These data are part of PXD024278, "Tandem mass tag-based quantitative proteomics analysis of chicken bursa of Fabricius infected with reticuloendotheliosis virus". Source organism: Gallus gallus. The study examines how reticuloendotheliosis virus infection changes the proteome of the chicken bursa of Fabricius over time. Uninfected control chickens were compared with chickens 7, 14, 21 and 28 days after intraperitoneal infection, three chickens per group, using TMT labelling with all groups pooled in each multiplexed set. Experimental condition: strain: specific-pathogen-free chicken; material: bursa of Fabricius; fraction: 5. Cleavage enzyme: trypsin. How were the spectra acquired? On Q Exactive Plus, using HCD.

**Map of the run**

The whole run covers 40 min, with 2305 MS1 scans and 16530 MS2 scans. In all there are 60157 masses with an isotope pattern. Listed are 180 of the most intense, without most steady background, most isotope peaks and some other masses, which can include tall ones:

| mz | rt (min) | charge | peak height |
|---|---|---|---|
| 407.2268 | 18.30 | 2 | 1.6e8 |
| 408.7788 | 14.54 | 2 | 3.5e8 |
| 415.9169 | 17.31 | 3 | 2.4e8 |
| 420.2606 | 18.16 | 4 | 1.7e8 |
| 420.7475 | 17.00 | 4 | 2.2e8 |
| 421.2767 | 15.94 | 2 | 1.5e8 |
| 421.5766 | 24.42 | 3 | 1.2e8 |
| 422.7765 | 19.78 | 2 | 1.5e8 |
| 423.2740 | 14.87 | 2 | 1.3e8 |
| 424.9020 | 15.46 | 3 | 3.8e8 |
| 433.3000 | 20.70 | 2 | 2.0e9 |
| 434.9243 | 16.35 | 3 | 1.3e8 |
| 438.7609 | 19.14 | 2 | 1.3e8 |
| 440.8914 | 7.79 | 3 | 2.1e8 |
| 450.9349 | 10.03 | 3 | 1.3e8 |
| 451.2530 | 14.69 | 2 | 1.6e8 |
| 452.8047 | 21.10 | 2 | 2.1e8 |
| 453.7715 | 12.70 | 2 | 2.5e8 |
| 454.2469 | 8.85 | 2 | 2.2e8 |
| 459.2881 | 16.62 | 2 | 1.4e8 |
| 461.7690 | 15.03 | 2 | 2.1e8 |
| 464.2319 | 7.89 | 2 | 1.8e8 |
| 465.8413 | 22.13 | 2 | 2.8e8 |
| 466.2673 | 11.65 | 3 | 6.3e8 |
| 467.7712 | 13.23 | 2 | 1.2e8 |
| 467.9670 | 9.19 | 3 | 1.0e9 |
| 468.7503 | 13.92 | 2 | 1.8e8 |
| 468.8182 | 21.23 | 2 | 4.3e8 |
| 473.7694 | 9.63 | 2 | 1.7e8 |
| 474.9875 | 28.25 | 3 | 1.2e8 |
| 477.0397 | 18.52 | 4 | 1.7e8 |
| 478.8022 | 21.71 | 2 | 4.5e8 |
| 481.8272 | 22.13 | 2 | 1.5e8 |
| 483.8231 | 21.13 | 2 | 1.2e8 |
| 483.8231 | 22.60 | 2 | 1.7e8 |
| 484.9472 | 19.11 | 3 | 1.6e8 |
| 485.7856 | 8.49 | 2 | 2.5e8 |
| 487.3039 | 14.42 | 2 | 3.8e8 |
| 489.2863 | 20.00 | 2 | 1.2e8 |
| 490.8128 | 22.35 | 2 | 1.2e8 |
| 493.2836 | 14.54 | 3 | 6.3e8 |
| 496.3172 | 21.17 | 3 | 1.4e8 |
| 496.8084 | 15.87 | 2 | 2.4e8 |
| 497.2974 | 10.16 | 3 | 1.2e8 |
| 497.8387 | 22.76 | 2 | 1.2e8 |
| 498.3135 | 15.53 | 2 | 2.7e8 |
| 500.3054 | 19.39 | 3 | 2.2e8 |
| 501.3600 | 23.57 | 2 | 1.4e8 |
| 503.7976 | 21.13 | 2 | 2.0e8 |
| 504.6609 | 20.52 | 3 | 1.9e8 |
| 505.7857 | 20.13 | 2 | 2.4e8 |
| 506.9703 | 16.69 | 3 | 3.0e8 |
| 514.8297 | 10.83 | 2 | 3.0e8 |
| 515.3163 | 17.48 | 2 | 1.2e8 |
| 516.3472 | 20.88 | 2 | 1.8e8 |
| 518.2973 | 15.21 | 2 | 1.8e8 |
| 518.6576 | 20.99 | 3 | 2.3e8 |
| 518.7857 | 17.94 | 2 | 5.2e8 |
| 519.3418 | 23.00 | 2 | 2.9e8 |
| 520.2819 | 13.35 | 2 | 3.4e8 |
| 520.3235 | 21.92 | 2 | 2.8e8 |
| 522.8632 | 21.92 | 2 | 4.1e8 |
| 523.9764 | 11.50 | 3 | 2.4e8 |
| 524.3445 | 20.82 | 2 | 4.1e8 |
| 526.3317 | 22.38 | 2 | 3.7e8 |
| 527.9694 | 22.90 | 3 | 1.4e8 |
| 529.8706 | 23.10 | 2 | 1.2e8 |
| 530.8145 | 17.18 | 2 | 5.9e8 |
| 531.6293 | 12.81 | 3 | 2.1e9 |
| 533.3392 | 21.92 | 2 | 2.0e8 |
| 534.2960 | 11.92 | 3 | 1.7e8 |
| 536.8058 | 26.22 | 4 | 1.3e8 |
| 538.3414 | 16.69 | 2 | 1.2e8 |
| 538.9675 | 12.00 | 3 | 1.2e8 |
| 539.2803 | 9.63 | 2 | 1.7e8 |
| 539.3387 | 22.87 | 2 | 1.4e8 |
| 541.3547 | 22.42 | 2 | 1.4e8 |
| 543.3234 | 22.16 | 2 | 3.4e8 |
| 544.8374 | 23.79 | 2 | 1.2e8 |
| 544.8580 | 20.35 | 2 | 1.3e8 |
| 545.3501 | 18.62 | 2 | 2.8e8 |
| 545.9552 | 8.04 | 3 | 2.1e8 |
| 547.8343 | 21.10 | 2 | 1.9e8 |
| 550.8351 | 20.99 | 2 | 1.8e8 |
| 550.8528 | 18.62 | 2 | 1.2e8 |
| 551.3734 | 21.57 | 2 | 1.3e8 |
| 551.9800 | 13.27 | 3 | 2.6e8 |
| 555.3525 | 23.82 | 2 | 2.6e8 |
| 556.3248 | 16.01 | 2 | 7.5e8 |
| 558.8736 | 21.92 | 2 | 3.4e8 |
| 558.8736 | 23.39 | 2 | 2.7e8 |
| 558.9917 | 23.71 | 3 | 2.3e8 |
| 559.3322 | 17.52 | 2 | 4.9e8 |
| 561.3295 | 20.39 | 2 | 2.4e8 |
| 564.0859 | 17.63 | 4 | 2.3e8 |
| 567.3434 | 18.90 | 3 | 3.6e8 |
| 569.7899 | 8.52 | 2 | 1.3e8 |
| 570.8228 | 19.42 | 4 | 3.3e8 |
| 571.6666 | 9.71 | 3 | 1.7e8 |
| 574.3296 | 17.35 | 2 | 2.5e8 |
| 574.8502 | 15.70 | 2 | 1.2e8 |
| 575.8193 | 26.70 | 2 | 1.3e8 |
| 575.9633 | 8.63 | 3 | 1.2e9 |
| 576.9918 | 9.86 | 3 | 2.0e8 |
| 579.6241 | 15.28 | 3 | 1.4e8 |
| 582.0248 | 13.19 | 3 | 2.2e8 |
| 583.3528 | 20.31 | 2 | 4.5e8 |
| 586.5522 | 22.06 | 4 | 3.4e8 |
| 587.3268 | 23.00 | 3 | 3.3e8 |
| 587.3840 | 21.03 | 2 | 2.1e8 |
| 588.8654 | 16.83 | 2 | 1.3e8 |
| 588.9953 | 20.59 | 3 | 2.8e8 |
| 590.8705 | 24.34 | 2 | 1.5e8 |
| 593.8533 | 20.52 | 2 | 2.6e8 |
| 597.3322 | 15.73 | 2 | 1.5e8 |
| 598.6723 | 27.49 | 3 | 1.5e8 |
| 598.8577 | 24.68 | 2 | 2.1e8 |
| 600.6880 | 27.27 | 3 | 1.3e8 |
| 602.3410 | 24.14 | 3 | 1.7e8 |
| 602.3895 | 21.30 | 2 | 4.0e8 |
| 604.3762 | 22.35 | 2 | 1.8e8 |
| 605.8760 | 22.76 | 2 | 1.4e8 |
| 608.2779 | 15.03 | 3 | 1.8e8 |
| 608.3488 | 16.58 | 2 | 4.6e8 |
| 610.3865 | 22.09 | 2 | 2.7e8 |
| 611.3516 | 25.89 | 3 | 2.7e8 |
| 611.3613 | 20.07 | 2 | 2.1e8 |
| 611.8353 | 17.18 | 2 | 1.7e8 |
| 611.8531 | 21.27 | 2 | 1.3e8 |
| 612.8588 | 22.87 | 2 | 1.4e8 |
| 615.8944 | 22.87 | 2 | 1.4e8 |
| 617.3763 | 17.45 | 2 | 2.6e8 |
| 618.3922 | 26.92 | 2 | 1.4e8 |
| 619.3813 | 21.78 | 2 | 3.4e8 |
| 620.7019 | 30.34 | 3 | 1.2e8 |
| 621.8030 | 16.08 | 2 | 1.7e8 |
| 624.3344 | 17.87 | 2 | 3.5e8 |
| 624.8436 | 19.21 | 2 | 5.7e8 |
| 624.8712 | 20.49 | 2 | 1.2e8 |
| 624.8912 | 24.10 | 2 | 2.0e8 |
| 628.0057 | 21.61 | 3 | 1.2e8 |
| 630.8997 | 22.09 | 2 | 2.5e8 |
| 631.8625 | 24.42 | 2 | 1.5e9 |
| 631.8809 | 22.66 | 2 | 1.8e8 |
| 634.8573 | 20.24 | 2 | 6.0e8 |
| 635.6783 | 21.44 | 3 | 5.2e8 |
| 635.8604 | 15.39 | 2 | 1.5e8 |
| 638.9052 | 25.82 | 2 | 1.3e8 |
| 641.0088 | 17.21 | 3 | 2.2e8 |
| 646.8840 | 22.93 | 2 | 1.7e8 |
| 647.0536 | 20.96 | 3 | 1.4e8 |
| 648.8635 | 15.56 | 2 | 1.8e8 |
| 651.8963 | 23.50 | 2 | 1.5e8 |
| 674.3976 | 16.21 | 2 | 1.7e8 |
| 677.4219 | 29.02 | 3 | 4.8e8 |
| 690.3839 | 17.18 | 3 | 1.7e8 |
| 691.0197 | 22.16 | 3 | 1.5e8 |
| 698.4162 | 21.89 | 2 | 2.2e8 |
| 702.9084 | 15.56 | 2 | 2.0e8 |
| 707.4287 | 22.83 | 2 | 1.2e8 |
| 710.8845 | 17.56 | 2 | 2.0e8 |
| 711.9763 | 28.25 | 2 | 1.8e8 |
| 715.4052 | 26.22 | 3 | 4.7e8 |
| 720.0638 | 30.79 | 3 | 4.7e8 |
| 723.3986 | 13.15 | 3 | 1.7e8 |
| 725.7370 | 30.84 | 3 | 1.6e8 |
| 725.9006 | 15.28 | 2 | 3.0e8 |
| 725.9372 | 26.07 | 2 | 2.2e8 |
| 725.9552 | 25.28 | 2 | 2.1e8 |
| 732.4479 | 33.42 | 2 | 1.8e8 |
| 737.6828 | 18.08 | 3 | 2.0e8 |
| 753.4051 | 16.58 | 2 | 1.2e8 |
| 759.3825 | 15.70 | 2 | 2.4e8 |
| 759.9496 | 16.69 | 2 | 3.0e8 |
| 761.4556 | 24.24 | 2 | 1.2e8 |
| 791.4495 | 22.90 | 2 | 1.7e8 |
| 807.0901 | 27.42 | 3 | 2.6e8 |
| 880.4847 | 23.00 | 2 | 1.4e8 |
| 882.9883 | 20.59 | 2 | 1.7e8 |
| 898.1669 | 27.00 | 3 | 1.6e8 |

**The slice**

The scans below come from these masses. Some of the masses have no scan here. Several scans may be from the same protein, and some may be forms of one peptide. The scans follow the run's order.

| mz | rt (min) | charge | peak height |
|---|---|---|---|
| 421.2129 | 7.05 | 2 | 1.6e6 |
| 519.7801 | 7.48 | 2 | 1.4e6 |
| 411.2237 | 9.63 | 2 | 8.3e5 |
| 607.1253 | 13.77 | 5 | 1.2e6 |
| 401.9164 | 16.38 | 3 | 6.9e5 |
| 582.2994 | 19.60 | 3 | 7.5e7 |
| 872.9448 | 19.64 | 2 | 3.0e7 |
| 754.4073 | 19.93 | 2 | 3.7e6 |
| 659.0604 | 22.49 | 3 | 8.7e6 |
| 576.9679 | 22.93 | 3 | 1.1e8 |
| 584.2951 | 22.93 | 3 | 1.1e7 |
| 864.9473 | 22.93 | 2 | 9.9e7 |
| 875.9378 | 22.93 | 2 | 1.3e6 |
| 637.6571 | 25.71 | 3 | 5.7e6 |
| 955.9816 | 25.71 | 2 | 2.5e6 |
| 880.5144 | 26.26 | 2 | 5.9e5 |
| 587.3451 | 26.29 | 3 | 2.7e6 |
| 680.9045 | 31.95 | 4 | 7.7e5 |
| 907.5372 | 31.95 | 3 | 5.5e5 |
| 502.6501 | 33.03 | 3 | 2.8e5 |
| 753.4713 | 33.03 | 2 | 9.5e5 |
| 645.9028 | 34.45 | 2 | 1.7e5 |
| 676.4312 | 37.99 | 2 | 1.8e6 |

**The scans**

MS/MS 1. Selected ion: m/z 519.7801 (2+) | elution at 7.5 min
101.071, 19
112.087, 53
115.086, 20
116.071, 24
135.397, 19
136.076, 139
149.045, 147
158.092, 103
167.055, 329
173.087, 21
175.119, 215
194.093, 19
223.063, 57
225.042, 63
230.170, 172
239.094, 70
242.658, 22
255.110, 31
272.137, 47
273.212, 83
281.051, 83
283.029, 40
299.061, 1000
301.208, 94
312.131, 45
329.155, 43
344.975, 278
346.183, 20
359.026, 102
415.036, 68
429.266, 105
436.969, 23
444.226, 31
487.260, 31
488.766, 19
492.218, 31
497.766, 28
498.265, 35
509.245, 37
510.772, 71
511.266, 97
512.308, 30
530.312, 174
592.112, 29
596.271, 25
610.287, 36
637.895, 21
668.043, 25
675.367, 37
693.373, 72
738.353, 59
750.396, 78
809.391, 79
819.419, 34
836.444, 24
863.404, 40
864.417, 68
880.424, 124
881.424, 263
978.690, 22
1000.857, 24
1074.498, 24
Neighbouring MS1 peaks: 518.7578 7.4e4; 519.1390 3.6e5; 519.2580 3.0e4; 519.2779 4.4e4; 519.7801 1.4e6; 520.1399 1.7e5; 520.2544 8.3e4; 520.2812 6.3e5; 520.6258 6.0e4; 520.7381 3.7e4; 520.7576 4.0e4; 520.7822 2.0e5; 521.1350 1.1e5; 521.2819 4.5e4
Leading candidate: (+229.16)-AQTYGNR, 99%
Protein: X-ray repair cross-complementing protein 5 (XRCC6, O93257)
Ion assignments:
175.119: y1
530.312: b3
230.170: intact tag
136.076: imm Y
429.266: b2
158.092: y1-17
511.266: p-17^2+
301.208: b1
273.212: a1
750.396: b5
693.373: b4
510.772: p-18^2+
738.353: y6
112.087: imm R-17
272.137: y2-17
329.155: y3-17
675.367: b4-18
509.245: y4
610.287: y5
492.218: y4-17
512.308: b3-18
346.183: y3
101.071: imm Q

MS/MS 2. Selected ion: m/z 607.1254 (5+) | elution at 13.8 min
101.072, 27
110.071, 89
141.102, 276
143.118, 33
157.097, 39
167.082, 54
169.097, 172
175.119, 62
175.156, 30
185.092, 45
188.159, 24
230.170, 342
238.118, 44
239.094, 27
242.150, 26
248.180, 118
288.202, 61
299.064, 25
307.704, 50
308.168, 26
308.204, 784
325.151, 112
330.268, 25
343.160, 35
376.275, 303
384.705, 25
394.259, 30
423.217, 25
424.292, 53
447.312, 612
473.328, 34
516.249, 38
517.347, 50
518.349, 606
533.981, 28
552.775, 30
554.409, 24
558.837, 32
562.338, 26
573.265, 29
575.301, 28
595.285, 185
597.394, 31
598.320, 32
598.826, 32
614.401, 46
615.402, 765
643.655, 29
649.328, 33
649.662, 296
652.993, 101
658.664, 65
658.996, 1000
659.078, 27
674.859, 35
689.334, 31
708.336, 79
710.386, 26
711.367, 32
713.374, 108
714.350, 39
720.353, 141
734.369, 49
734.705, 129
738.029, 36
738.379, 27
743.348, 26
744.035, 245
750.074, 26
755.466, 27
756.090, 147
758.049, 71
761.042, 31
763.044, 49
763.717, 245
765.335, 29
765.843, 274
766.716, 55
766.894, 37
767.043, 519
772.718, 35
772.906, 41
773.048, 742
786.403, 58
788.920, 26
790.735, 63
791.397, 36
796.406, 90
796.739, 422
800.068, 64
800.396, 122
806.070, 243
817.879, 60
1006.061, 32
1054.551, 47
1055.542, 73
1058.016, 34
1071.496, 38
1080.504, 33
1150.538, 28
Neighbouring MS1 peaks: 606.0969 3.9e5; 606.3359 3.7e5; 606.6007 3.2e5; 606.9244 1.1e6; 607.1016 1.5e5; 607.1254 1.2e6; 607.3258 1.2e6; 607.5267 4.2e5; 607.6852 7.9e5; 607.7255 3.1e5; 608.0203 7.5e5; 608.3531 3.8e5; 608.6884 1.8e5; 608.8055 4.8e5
Leading candidate: (+229.16)-SQEDRGETGPEDSK(+229.16)PSASVPAAK(+229.16) at M+1, 99%
Protein: LPS responsive beige-like anchor protein (LRBA, A0A8V0XM98)
Ion assignments:
658.996: b14^3+
308.204: y4^2+
615.402: y4
773.048: b18^3+
447.312: y2
518.349: y3
230.170: intact tag
376.275: y1
141.102: internal PA-28
765.843: b12^2+
744.035: b17^3+
806.070: b19^3+
595.285: b9^2+
169.097: internal PA
720.353: b16^3+
708.336: b11^2+
167.082: internal PS-18
185.092: internal PS
157.097: internal PS-28
516.249: b7^2+
343.160: internal PSAS
689.334: b4
597.394: y4-18
101.072: imm Q
710.386: y17^3+
423.217: b5^2+

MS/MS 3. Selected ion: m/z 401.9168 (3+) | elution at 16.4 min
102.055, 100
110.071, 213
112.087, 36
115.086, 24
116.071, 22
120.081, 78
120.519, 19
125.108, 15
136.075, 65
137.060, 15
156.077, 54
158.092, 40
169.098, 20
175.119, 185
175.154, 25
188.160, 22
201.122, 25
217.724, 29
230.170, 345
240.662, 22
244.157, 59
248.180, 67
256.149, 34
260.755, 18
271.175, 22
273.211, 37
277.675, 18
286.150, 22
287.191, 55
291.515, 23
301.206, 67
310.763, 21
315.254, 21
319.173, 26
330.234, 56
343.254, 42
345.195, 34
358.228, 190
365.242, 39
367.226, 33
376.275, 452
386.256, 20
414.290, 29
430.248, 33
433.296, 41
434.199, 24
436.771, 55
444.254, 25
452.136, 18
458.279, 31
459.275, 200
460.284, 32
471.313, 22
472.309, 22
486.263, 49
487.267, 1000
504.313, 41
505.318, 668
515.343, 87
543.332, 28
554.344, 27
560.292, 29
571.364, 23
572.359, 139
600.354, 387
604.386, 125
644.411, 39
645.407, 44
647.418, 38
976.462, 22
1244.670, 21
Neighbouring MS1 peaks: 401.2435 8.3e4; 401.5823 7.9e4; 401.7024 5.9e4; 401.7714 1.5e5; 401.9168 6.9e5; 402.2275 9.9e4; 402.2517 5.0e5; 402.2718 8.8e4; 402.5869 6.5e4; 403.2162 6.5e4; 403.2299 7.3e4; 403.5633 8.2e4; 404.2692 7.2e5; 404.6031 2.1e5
Leading candidate: (+229.16)-GAEIVEK(+229.16), 98%
Protein: LPS responsive beige-like anchor protein (LRBA, A0A8V0XM98)
Ion assignments:
487.267: b3
505.318: y2
376.275: y1
600.354: b4
230.170: intact tag
459.275: y6^2+
358.228: b2
572.359: a4
604.386: y3
102.055: imm E
244.157: y2-18^2+
330.234: a2
287.191: b1

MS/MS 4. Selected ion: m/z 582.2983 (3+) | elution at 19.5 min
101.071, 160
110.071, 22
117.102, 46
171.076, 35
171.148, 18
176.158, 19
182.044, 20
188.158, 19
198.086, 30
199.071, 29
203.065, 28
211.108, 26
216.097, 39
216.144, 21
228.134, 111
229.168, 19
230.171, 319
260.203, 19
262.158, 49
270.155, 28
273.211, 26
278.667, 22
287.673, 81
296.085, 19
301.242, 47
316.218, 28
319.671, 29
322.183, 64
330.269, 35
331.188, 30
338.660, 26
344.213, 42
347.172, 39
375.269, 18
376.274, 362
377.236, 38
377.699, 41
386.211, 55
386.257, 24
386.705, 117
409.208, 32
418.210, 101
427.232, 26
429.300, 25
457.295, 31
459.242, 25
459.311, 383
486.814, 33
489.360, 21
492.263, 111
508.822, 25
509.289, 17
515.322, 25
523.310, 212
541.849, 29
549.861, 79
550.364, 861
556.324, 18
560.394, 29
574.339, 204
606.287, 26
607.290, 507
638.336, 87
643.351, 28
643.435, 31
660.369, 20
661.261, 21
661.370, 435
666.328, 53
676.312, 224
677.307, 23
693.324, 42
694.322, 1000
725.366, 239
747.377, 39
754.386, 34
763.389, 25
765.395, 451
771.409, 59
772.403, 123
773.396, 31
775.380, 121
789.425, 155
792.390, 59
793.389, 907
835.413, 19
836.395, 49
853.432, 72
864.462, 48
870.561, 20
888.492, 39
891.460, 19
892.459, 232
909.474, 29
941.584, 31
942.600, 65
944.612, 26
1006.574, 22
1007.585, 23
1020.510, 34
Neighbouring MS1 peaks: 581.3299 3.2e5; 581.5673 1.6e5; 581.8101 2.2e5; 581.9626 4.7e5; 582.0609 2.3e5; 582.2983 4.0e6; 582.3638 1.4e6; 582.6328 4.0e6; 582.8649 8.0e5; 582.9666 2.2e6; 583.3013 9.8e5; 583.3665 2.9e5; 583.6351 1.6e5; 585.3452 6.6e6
Leading candidate: (+229.16)-FDDSVVQSDM(+15.99)K(+229.16), 99%
Protein: Heat shock cognate 71 kDa protein (HSPA8, O73885)
Ion assignments:
694.322: b4
793.389: b5
607.290: b3
765.395: a5
661.370: y4-64
459.311: y2-64
376.274: y1
230.171: intact tag
725.366: y4
892.459: b6
676.312: b4-18
523.310: y2
574.339: y3-64
101.071: imm Q
789.425: y5-64
775.380: b5-18
228.134: internal VQ
492.263: b2
418.210: y5-18^2+
638.336: y3
287.673: y3-64^2+
853.432: y5
666.328: a4
836.395: y5-17
262.158: y2^2+
864.462: a6
888.492: y6-64
216.097: internal QS
377.236: b1
1020.510: b7
198.086: internal QS-18
319.671: y3^2+
203.065: internal DS
835.413: y5-18

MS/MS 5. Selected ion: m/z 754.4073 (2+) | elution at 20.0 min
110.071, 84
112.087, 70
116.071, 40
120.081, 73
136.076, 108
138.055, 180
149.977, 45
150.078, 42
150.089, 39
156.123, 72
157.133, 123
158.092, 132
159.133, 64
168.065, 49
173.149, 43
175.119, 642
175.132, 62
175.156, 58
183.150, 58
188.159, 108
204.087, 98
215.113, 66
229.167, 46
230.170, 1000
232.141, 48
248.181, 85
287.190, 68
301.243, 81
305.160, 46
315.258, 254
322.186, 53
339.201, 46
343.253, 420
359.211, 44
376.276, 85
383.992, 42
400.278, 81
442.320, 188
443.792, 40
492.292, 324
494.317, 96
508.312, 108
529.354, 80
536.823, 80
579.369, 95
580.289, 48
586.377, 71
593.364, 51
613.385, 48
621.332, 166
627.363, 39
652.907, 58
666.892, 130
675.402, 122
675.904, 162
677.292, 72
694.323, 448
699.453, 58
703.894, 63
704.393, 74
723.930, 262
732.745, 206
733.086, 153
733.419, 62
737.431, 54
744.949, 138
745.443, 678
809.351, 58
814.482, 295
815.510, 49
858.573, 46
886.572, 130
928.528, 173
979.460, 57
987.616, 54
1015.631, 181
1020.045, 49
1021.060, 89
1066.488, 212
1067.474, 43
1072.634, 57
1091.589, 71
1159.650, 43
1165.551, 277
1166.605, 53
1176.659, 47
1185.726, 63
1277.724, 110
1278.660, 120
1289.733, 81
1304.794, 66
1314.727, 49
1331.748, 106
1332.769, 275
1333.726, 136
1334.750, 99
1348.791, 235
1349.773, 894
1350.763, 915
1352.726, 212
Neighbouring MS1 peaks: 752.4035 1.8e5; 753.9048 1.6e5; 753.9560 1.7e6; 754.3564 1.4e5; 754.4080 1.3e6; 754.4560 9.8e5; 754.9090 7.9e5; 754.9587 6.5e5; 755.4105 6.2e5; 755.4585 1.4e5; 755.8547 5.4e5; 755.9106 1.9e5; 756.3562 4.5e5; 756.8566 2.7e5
Leading candidate: (+229.16)-LVSGIDNYGQGR, 99%
Protein: Integrator complex subunit 6 like (INTS6L, E1BZM3)
Ion assignments:
230.170: intact tag
175.119: y1
694.323: y6
343.253: b1
814.482: b6
1165.551: y11
315.258: a1
1066.488: y10
442.320: b2
928.528: b7
158.092: y1-17
136.076: imm Y
529.354: b3
677.292: y6-17
586.377: b4
1091.589: b8
112.087: imm R-17
215.113: y2-17
809.351: y7
699.453: b5
979.460: y9
580.289: y5
232.141: y2

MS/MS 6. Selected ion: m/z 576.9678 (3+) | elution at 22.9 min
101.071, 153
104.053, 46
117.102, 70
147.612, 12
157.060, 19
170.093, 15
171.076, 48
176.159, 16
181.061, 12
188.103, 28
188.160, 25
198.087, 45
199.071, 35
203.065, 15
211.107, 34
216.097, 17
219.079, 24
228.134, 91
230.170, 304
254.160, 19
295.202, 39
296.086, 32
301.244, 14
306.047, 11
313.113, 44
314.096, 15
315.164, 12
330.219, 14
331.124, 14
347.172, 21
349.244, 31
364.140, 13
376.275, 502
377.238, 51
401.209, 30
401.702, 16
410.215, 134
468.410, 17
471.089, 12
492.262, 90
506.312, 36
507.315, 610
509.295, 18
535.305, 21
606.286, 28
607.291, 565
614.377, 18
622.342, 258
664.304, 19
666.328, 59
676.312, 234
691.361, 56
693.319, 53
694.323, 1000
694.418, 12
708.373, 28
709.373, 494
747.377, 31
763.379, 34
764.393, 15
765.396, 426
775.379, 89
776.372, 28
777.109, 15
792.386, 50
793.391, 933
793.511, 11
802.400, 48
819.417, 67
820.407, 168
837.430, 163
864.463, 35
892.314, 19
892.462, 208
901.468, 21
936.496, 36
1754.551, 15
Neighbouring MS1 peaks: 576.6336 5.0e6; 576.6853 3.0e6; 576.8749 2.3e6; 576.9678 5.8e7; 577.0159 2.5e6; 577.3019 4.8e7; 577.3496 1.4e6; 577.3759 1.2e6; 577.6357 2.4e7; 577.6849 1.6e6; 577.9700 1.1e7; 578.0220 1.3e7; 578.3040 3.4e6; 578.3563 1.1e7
Relative to scan 4, this peptide measures about 15.99 Da lighter. The peaks in common include that scan's b1, b2, b3, b4, b5, b6 and y1. Moved by the same mass, divided by the ion's charge: scan 4's y2 to 507.315, y2^2+ to 254.160, y3 to 622.342, y4 to 709.373, y5 to 837.430.
Leading candidate: (+229.16)-FDDSVVQSDMK(+229.16), 99%
Protein: Heat shock cognate 71 kDa protein (HSPA8, O73885)
Ion assignments:
694.323: b4
793.391: b5
507.315: y2
607.291: b3
376.275: y1
709.373: y4
765.396: a5
230.170: intact tag
622.342: y3
676.312: b4-18
892.462: b6
820.407: y5-17
837.430: y5
101.071: imm Q
410.215: y5-18^2+
228.134: internal VQ
492.262: b2
775.379: b5-18
819.417: y5-18
666.328: a4
691.361: y4-18
377.238: b1
104.053: imm M
198.087: internal QS-18
313.113: internal QSD-18
936.496: y6
864.463: a6
349.244: a1
188.103: internal QS-28
254.160: y2^2+
216.097: internal QS
203.065: internal DS
331.124: internal QSD
315.164: internal VQS

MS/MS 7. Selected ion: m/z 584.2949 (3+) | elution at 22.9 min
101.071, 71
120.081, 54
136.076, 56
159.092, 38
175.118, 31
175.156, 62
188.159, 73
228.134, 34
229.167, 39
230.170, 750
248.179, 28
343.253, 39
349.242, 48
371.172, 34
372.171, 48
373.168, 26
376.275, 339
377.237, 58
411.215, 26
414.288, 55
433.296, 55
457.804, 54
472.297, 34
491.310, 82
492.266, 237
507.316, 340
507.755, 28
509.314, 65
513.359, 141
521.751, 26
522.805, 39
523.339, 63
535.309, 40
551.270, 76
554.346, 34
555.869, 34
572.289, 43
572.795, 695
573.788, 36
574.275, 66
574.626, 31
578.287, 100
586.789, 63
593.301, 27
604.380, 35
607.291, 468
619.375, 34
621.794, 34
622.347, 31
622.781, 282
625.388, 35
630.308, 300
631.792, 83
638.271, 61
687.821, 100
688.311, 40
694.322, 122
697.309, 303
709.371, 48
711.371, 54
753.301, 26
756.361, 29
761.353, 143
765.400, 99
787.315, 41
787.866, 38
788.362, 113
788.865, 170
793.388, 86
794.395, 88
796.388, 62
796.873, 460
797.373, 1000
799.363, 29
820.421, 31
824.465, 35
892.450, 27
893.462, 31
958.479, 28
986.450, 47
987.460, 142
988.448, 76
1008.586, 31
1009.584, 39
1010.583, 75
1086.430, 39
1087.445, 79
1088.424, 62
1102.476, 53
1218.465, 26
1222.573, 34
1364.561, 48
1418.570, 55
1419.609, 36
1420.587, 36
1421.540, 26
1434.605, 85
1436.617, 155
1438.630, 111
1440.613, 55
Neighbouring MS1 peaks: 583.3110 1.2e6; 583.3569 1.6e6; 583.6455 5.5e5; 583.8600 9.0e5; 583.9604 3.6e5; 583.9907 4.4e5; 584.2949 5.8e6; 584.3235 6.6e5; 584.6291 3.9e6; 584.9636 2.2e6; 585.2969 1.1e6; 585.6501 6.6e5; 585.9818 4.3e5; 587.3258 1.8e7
Leading candidate: no reliable match

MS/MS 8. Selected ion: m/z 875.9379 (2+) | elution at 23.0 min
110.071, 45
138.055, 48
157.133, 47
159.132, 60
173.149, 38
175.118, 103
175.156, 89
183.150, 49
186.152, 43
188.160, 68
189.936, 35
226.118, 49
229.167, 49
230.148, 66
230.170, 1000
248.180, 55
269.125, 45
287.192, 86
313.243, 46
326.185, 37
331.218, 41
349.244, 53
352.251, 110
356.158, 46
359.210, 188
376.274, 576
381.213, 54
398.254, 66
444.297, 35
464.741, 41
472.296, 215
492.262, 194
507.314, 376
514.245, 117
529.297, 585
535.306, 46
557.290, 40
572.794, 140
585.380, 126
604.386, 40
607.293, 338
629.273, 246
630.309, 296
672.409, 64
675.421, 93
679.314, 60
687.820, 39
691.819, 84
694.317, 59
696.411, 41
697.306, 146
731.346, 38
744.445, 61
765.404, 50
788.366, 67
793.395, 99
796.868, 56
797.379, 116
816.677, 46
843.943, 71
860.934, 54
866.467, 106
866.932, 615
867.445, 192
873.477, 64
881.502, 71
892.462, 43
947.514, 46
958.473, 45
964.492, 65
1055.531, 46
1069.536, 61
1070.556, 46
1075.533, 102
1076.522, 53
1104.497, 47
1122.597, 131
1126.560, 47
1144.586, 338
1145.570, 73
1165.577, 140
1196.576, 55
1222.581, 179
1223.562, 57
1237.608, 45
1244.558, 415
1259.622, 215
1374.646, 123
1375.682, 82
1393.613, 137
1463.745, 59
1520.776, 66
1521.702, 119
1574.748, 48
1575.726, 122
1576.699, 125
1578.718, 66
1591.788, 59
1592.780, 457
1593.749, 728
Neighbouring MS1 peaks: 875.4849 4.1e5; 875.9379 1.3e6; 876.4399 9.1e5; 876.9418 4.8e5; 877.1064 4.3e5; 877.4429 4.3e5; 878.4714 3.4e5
Relative to scan 6, the neutral mass is about 21.98 Da heavier. Recurring here: scan 6's b2, b3, b4, b5, b6, y1 and y2. Shifted by that mass: that scan's y4 to 731.346, y6 to 958.473.
Leading candidate: (+229.16)-FDDSVVQSDMK(+229.16) with a sodium ion in place of a proton (+21.982 Da); the site is not settled, 90%
Protein: Heat shock cognate 71 kDa protein (HSPA8, O73885)
Ion assignments:
230.170: intact tag
866.932: p-18^2+
376.274: y1
1244.558: b9
507.314: y2
607.293: b3
1144.586: y8
630.309: y9^2+
1259.622: y9
492.262: b2
572.794: y8^2+
1374.646: y10
793.395: b5
679.314: y10-17^2+
694.317: b4
349.244: a1
1126.560: y8-18
958.473: y6
892.462: b6
687.820: y10^2+
731.346: y4

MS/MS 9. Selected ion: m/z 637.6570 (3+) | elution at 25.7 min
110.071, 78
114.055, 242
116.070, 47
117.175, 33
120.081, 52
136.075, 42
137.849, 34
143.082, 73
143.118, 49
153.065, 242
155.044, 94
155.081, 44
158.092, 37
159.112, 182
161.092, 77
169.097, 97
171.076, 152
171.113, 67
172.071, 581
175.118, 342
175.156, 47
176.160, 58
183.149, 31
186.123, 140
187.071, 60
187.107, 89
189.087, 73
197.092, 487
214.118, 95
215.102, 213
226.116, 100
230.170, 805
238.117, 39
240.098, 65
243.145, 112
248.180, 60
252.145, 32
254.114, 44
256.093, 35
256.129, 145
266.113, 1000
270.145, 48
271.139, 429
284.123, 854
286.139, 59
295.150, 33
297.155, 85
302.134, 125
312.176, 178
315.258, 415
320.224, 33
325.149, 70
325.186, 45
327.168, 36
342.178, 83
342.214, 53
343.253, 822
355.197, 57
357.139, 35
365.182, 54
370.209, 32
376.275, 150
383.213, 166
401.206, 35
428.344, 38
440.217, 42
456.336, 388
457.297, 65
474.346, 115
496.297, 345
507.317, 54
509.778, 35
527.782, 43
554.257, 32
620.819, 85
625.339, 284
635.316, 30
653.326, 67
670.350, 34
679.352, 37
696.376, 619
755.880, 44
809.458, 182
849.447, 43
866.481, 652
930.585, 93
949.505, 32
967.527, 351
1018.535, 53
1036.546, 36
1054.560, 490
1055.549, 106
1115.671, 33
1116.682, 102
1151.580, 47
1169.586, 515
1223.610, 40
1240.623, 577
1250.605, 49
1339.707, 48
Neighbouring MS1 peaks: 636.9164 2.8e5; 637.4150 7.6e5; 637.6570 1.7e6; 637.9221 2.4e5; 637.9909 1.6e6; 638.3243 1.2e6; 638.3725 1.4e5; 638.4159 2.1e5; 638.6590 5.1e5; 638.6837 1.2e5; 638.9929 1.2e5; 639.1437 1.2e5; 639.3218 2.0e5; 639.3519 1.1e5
Leading candidate: (+42.01)-ATSVGNVADSTGLAELAHR, 99%
Protein: Uncharacterized protein (RCJMB04_11d15, Q5ZKF0)
Ion assignments:
284.123: b3-18
866.481: y8
696.376: y6
172.071: internal GN
1240.623: y12
1169.586: y11
1054.560: y10
197.092: b2-18
271.139: internal VGN
967.527: y9
496.297: y4
175.118: y1
625.339: y5
114.055: b1
215.102: b2
809.458: y7
312.176: y2
383.213: y3
171.076: internal TS-18
186.123: internal NV-28
302.134: b3
214.118: internal NV
187.107: a2
620.819: y12^2+
342.178: internal GNVA
110.071: imm H
161.092: internal TS-28
189.087: internal TS
653.326: b7-18
171.113: internal VA
187.071: internal AD
286.139: internal VAD
143.118: internal VA-28
1151.580: y11-18
755.880: y15^2+
849.447: y8-17
527.782: y10^2+
440.217: b5-18
158.092: y1-17
679.352: y6-17
1036.546: y10-18
401.206: b4
670.350: y13^2+
295.150: y2-17
554.257: b6-18
370.209: internal VGNV

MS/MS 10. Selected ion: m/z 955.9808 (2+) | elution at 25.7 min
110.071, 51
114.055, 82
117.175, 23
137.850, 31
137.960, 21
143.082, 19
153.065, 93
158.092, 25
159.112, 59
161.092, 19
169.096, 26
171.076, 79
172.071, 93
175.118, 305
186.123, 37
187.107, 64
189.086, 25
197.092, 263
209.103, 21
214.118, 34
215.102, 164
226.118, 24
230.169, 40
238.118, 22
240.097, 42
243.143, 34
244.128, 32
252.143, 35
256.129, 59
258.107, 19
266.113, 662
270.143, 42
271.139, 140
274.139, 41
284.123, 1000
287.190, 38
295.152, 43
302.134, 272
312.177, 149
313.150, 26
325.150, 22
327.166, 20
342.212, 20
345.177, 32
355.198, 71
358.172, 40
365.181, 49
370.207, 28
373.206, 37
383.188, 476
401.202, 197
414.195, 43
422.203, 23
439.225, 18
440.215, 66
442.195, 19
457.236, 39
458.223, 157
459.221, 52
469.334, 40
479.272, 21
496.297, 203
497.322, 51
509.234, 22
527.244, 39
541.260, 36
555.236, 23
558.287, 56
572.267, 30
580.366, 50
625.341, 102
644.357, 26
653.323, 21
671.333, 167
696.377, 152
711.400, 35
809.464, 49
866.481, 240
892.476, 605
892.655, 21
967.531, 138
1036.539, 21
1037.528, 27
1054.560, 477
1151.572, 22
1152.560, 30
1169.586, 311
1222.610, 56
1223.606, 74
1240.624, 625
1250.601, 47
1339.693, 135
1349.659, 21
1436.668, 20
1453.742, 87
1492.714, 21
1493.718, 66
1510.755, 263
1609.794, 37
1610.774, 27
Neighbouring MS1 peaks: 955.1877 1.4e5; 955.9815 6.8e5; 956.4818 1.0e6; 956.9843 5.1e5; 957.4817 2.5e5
The same neutral mass as scan 9, at another charge and at about the same time. Recurring here: scan 9's y5, y6, y7, y8, y9, y10, y11 and y12.
Leading candidate: (+42.01)-ATSVGNVADSTGLAELAHR, 99%
Protein: Uncharacterized protein (RCJMB04_11d15, Q5ZKF0)
Ion assignments:
284.123: b3-18
1240.624: y12
1054.560: y10
383.188: b4-18
1169.586: y11
175.118: y1
302.134: b3
197.092: b2-18
1510.755: y15
866.481: y8
496.297: y4
401.202: b4
671.333: b7
215.102: b2
458.223: b5
696.377: y6
312.177: y2
271.139: internal VGN
967.531: y9
1339.693: y13
625.341: y5
172.071: internal GN
1453.742: y14
114.055: b1
171.076: internal TS-18
1223.606: y12-17
440.215: b5-18
1493.718: y15-17
187.107: a2
1222.610: y12-18
110.071: imm H
809.464: y7
295.152: y2-17
274.139: a3
358.172: internal SVGN
186.123: internal NV-28
373.206: a4
214.118: internal NV
345.177: internal TSVG
244.128: internal SVG
1152.560: y11-17
572.267: b6
370.207: internal VGNV
1037.528: y10-17
189.086: internal TS
158.092: y1-17
226.118: internal SVG-18
555.236: b6-17
1151.572: y11-18
209.103: internal AH
653.323: b7-18
479.272: y4-17
161.092: internal TS-28

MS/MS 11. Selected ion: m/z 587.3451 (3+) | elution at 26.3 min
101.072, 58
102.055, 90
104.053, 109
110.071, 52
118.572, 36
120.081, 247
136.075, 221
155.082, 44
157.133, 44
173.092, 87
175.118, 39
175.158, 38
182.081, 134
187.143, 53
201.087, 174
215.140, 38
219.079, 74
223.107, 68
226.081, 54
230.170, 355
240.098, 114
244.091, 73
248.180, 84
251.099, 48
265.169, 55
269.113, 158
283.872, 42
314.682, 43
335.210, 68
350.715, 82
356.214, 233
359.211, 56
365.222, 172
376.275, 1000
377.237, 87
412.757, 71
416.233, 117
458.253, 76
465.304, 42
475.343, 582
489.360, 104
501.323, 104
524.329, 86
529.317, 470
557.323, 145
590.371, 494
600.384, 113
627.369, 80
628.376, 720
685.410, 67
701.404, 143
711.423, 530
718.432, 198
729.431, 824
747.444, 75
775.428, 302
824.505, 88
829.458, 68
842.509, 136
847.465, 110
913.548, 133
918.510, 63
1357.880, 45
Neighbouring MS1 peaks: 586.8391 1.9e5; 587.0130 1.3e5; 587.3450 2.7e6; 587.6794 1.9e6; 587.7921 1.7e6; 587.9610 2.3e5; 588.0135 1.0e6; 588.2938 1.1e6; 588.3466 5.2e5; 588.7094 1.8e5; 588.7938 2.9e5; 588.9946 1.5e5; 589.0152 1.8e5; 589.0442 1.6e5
Leading candidate: (+229.16)-EGIVTIAEQDVK(+229.16), 99%
Protein: Heat shock protein 75 kDa, mitochondrial (RCJMB04_2d7, Q5ZMF6)
Ion assignments:
376.275: y1
729.431: b5
628.376: b4
475.343: y2
711.423: b5-18
590.371: y3
529.317: b3
230.170: intact tag
718.432: y4
201.087: internal AE
701.404: y11^2+
842.509: b6
913.548: b7
416.233: b2
847.465: y5
501.323: a3
102.055: imm E
824.505: b6-18
173.092: internal AE-28
350.715: y4-18^2+
244.091: internal QD
829.458: y5-18
918.510: y6
101.072: imm Q
359.211: b1
187.143: internal TI-28
215.140: internal TI

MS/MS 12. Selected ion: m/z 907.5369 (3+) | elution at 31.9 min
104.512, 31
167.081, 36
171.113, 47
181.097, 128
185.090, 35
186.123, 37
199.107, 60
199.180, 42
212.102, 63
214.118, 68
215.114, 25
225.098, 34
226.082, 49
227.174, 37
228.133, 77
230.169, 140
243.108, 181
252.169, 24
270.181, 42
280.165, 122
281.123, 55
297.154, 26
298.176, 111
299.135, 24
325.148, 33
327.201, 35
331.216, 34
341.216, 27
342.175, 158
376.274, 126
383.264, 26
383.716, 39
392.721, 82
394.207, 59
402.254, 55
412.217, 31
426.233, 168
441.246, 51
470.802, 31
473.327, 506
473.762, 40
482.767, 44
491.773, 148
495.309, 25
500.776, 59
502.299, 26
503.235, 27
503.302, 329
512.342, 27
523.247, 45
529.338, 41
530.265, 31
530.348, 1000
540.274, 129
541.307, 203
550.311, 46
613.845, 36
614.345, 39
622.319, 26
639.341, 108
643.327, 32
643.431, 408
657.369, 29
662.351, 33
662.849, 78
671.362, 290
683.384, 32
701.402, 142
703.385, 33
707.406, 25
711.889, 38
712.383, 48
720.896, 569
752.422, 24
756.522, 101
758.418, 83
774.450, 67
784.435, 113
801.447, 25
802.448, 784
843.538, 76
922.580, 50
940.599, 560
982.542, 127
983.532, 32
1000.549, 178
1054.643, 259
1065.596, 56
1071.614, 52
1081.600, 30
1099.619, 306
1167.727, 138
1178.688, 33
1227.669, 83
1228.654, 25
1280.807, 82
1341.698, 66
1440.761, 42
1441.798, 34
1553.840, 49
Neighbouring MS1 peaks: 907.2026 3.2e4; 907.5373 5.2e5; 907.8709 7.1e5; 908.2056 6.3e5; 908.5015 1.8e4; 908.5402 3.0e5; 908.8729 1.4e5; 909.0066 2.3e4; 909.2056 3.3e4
Leading candidate: (+229.16)-TATPTTPTVQNVLINPSLIGPK(+229.16), 99%
Protein: TATA-box binding protein associated factor 9 (TAF9, A0A8V0ZAG4)
Ion assignments:
530.348: y3
802.448: b6
940.599: y7
473.327: y2
643.431: y4
503.302: b3
1099.619: b9
1054.643: y8
243.108: internal QN
1000.549: b8
426.233: internal PTVQ
342.175: internal VQN
701.402: b5
230.169: intact tag
1167.727: y9
540.274: internal PTVQN
181.097: internal TP-18
982.542: b8-18
376.274: y1
280.165: internal PTV-18
784.435: b6-18
298.176: internal PTV
639.341: internal PTVQNV
756.522: y5
1227.669: b10
1280.807: y10
228.133: internal VQ
843.538: y6
214.118: internal NV
774.450: a6
1341.698: b11
212.102: internal NP
199.107: internal TP
402.254: b2
281.123: internal NPS-18
1071.614: a9
441.246: internal VQNV
922.580: y7-18
171.113: internal IG
199.180: internal LI-28
186.123: internal NV-28
227.174: internal LI
167.081: internal PS-18
185.090: internal PS
327.201: internal NVL
331.216: b1
683.384: b5-18
412.217: internal INPS
470.802: y7^2+
1081.600: b9-18
341.216: internal LIN
215.114: internal QN-28
299.135: internal NPS

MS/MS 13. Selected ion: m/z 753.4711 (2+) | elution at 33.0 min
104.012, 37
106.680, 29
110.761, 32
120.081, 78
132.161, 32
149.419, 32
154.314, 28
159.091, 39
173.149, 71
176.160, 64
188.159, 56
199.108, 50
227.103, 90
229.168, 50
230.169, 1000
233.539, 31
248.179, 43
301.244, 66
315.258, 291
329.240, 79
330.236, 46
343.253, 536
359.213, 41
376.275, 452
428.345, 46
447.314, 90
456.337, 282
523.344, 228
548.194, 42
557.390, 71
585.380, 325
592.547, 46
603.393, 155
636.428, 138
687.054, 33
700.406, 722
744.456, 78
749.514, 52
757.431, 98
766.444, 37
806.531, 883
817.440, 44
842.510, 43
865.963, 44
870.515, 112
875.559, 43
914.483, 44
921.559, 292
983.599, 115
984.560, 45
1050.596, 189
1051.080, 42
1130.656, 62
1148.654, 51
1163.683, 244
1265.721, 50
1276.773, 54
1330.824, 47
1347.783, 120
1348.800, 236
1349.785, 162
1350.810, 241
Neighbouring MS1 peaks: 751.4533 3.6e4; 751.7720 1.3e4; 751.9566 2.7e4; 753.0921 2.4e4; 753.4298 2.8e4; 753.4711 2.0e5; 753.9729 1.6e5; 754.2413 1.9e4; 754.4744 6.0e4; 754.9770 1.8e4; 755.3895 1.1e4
Leading candidate: (+229.16)-ILEN(+0.98)GLLFK(+229.16), 99%
Protein: Glycerol-3-phosphate dehydrogenase [NAD(+)] (GPD1L, F1P0W8)
Ion assignments:
230.169: intact tag
806.531: y5
700.406: b4
343.253: b1
376.275: y1
585.380: b3
921.559: y6
315.258: a1
456.337: b2
1163.683: y8
523.344: y2
1050.596: y7
636.428: y3
983.599: b7
870.515: b6
757.431: b5
744.456: p-18^2+
120.081: imm F
557.390: a3
1130.656: b8
749.514: y4
428.345: a2

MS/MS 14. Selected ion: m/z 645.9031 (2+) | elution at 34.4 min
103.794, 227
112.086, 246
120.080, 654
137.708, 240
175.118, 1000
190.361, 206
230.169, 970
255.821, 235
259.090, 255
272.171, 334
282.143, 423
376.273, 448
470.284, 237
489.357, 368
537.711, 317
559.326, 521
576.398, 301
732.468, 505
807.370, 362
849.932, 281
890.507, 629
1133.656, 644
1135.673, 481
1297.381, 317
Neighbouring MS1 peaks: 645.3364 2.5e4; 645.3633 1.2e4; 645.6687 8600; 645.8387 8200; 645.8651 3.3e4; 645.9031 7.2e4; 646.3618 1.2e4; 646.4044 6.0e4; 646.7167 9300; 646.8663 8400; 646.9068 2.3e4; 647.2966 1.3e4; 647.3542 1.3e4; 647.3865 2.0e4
Leading candidate: unidentified

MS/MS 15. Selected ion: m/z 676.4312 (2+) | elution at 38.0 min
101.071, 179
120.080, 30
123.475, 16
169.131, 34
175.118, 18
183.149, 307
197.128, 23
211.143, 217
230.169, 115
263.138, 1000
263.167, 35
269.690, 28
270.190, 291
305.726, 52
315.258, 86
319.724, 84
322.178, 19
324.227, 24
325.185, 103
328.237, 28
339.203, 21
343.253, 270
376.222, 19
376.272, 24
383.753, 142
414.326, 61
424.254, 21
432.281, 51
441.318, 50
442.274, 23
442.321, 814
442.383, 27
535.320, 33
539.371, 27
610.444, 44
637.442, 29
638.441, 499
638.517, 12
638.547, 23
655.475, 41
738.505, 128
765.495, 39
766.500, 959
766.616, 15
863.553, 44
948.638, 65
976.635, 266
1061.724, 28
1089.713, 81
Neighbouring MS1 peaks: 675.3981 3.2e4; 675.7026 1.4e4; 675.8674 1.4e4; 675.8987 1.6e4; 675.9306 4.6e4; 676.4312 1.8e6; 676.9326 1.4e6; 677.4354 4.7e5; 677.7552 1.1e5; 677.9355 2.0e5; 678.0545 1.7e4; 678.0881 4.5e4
Leading candidate: (+229.16)-IVPVQPLIPF, 99%
Protein: Kininogen 1 (KNG1, A0A8V0YNC4)
Ion assignments:
263.138: y2
766.500: b5
442.321: b2
638.441: b4
183.149: internal PL-28
343.253: b1
976.635: b7
211.143: internal PL
101.071: imm Q
738.505: a5
230.169: intact tag
325.185: internal PVQ
315.258: a1
1089.713: b8
948.638: a7
414.326: a2
863.553: b6
610.444: a4
169.131: internal VP-28
535.320: internal PVQPL
120.080: imm F
1061.724: a8
539.371: b3
324.227: internal PLI
197.128: internal VP
339.203: internal QPL
424.254: internal VPVQ
376.222: y3

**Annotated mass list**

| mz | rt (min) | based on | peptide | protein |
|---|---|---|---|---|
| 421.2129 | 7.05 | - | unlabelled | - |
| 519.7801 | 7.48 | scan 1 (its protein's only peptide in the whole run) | (+229.16)-AQTYGNR | XRCC6 (rests on one peptide) |
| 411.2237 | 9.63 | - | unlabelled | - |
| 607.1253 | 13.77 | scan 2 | (+229.16)-SQEDRGETGPEDSK(+229.16)PSASVPAAK(+229.16) at M+1 | LRBA |
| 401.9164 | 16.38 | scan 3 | (+229.16)-GAEIVEK(+229.16) | LRBA |
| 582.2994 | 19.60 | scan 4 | (+229.16)-FDDSVVQSDM(+15.99)K(+229.16) | HSPA8 |
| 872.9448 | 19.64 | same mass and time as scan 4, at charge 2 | (+229.16)-FDDSVVQSDM(+15.99)K(+229.16) | HSPA8 |
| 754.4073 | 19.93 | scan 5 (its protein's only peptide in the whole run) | (+229.16)-LVSGIDNYGQGR | INTS6L (rests on one peptide) |
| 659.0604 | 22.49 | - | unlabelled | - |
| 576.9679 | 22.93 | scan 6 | (+229.16)-FDDSVVQSDMK(+229.16) | HSPA8 |
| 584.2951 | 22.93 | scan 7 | unlabelled | - |
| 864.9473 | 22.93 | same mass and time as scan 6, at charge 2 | (+229.16)-FDDSVVQSDMK(+229.16) | HSPA8 |
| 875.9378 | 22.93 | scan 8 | (+229.16)-FDDSVVQSDMK(+229.16) with a sodium ion in place of a proton (+21.982 Da); the site is not settled | HSPA8 |
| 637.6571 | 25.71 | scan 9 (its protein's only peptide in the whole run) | (+42.01)-ATSVGNVADSTGLAELAHR | Uncharacterized protein (Q5ZKF0) (rests on one peptide) |
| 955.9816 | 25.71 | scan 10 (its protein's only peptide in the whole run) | (+42.01)-ATSVGNVADSTGLAELAHR | Uncharacterized protein (Q5ZKF0) (rests on one peptide) |
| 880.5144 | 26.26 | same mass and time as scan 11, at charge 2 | (+229.16)-EGIVTIAEQDVK(+229.16) | Heat shock protein 75 kDa, mitochondrial (Q5ZMF6) |
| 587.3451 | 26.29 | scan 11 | (+229.16)-EGIVTIAEQDVK(+229.16) | Heat shock protein 75 kDa, mitochondrial (Q5ZMF6) |
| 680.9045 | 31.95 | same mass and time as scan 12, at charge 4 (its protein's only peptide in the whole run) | (+229.16)-TATPTTPTVQNVLINPSLIGPK(+229.16) | TAF9 (rests on one peptide) |
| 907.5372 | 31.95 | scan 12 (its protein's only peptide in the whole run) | (+229.16)-TATPTTPTVQNVLINPSLIGPK(+229.16) | TAF9 (rests on one peptide) |
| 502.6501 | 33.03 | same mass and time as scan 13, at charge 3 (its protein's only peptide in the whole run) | (+229.16)-ILEN(+0.98)GLLFK(+229.16) | GPD1L (rests on one peptide) |
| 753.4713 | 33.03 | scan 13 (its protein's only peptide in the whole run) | (+229.16)-ILEN(+0.98)GLLFK(+229.16) | GPD1L (rests on one peptide) |
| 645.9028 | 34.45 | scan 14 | unlabelled | - |
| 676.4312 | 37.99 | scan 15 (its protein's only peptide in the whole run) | (+229.16)-IVPVQPLIPF | KNG1 (rests on one peptide) |

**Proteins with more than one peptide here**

- Scans 2 and 3: 2 peptides of LPS responsive beige-like anchor protein (LRBA, A0A8V0XM98). These scans cover residues 1027-1033 and 1703-1725 of its 2909 residues.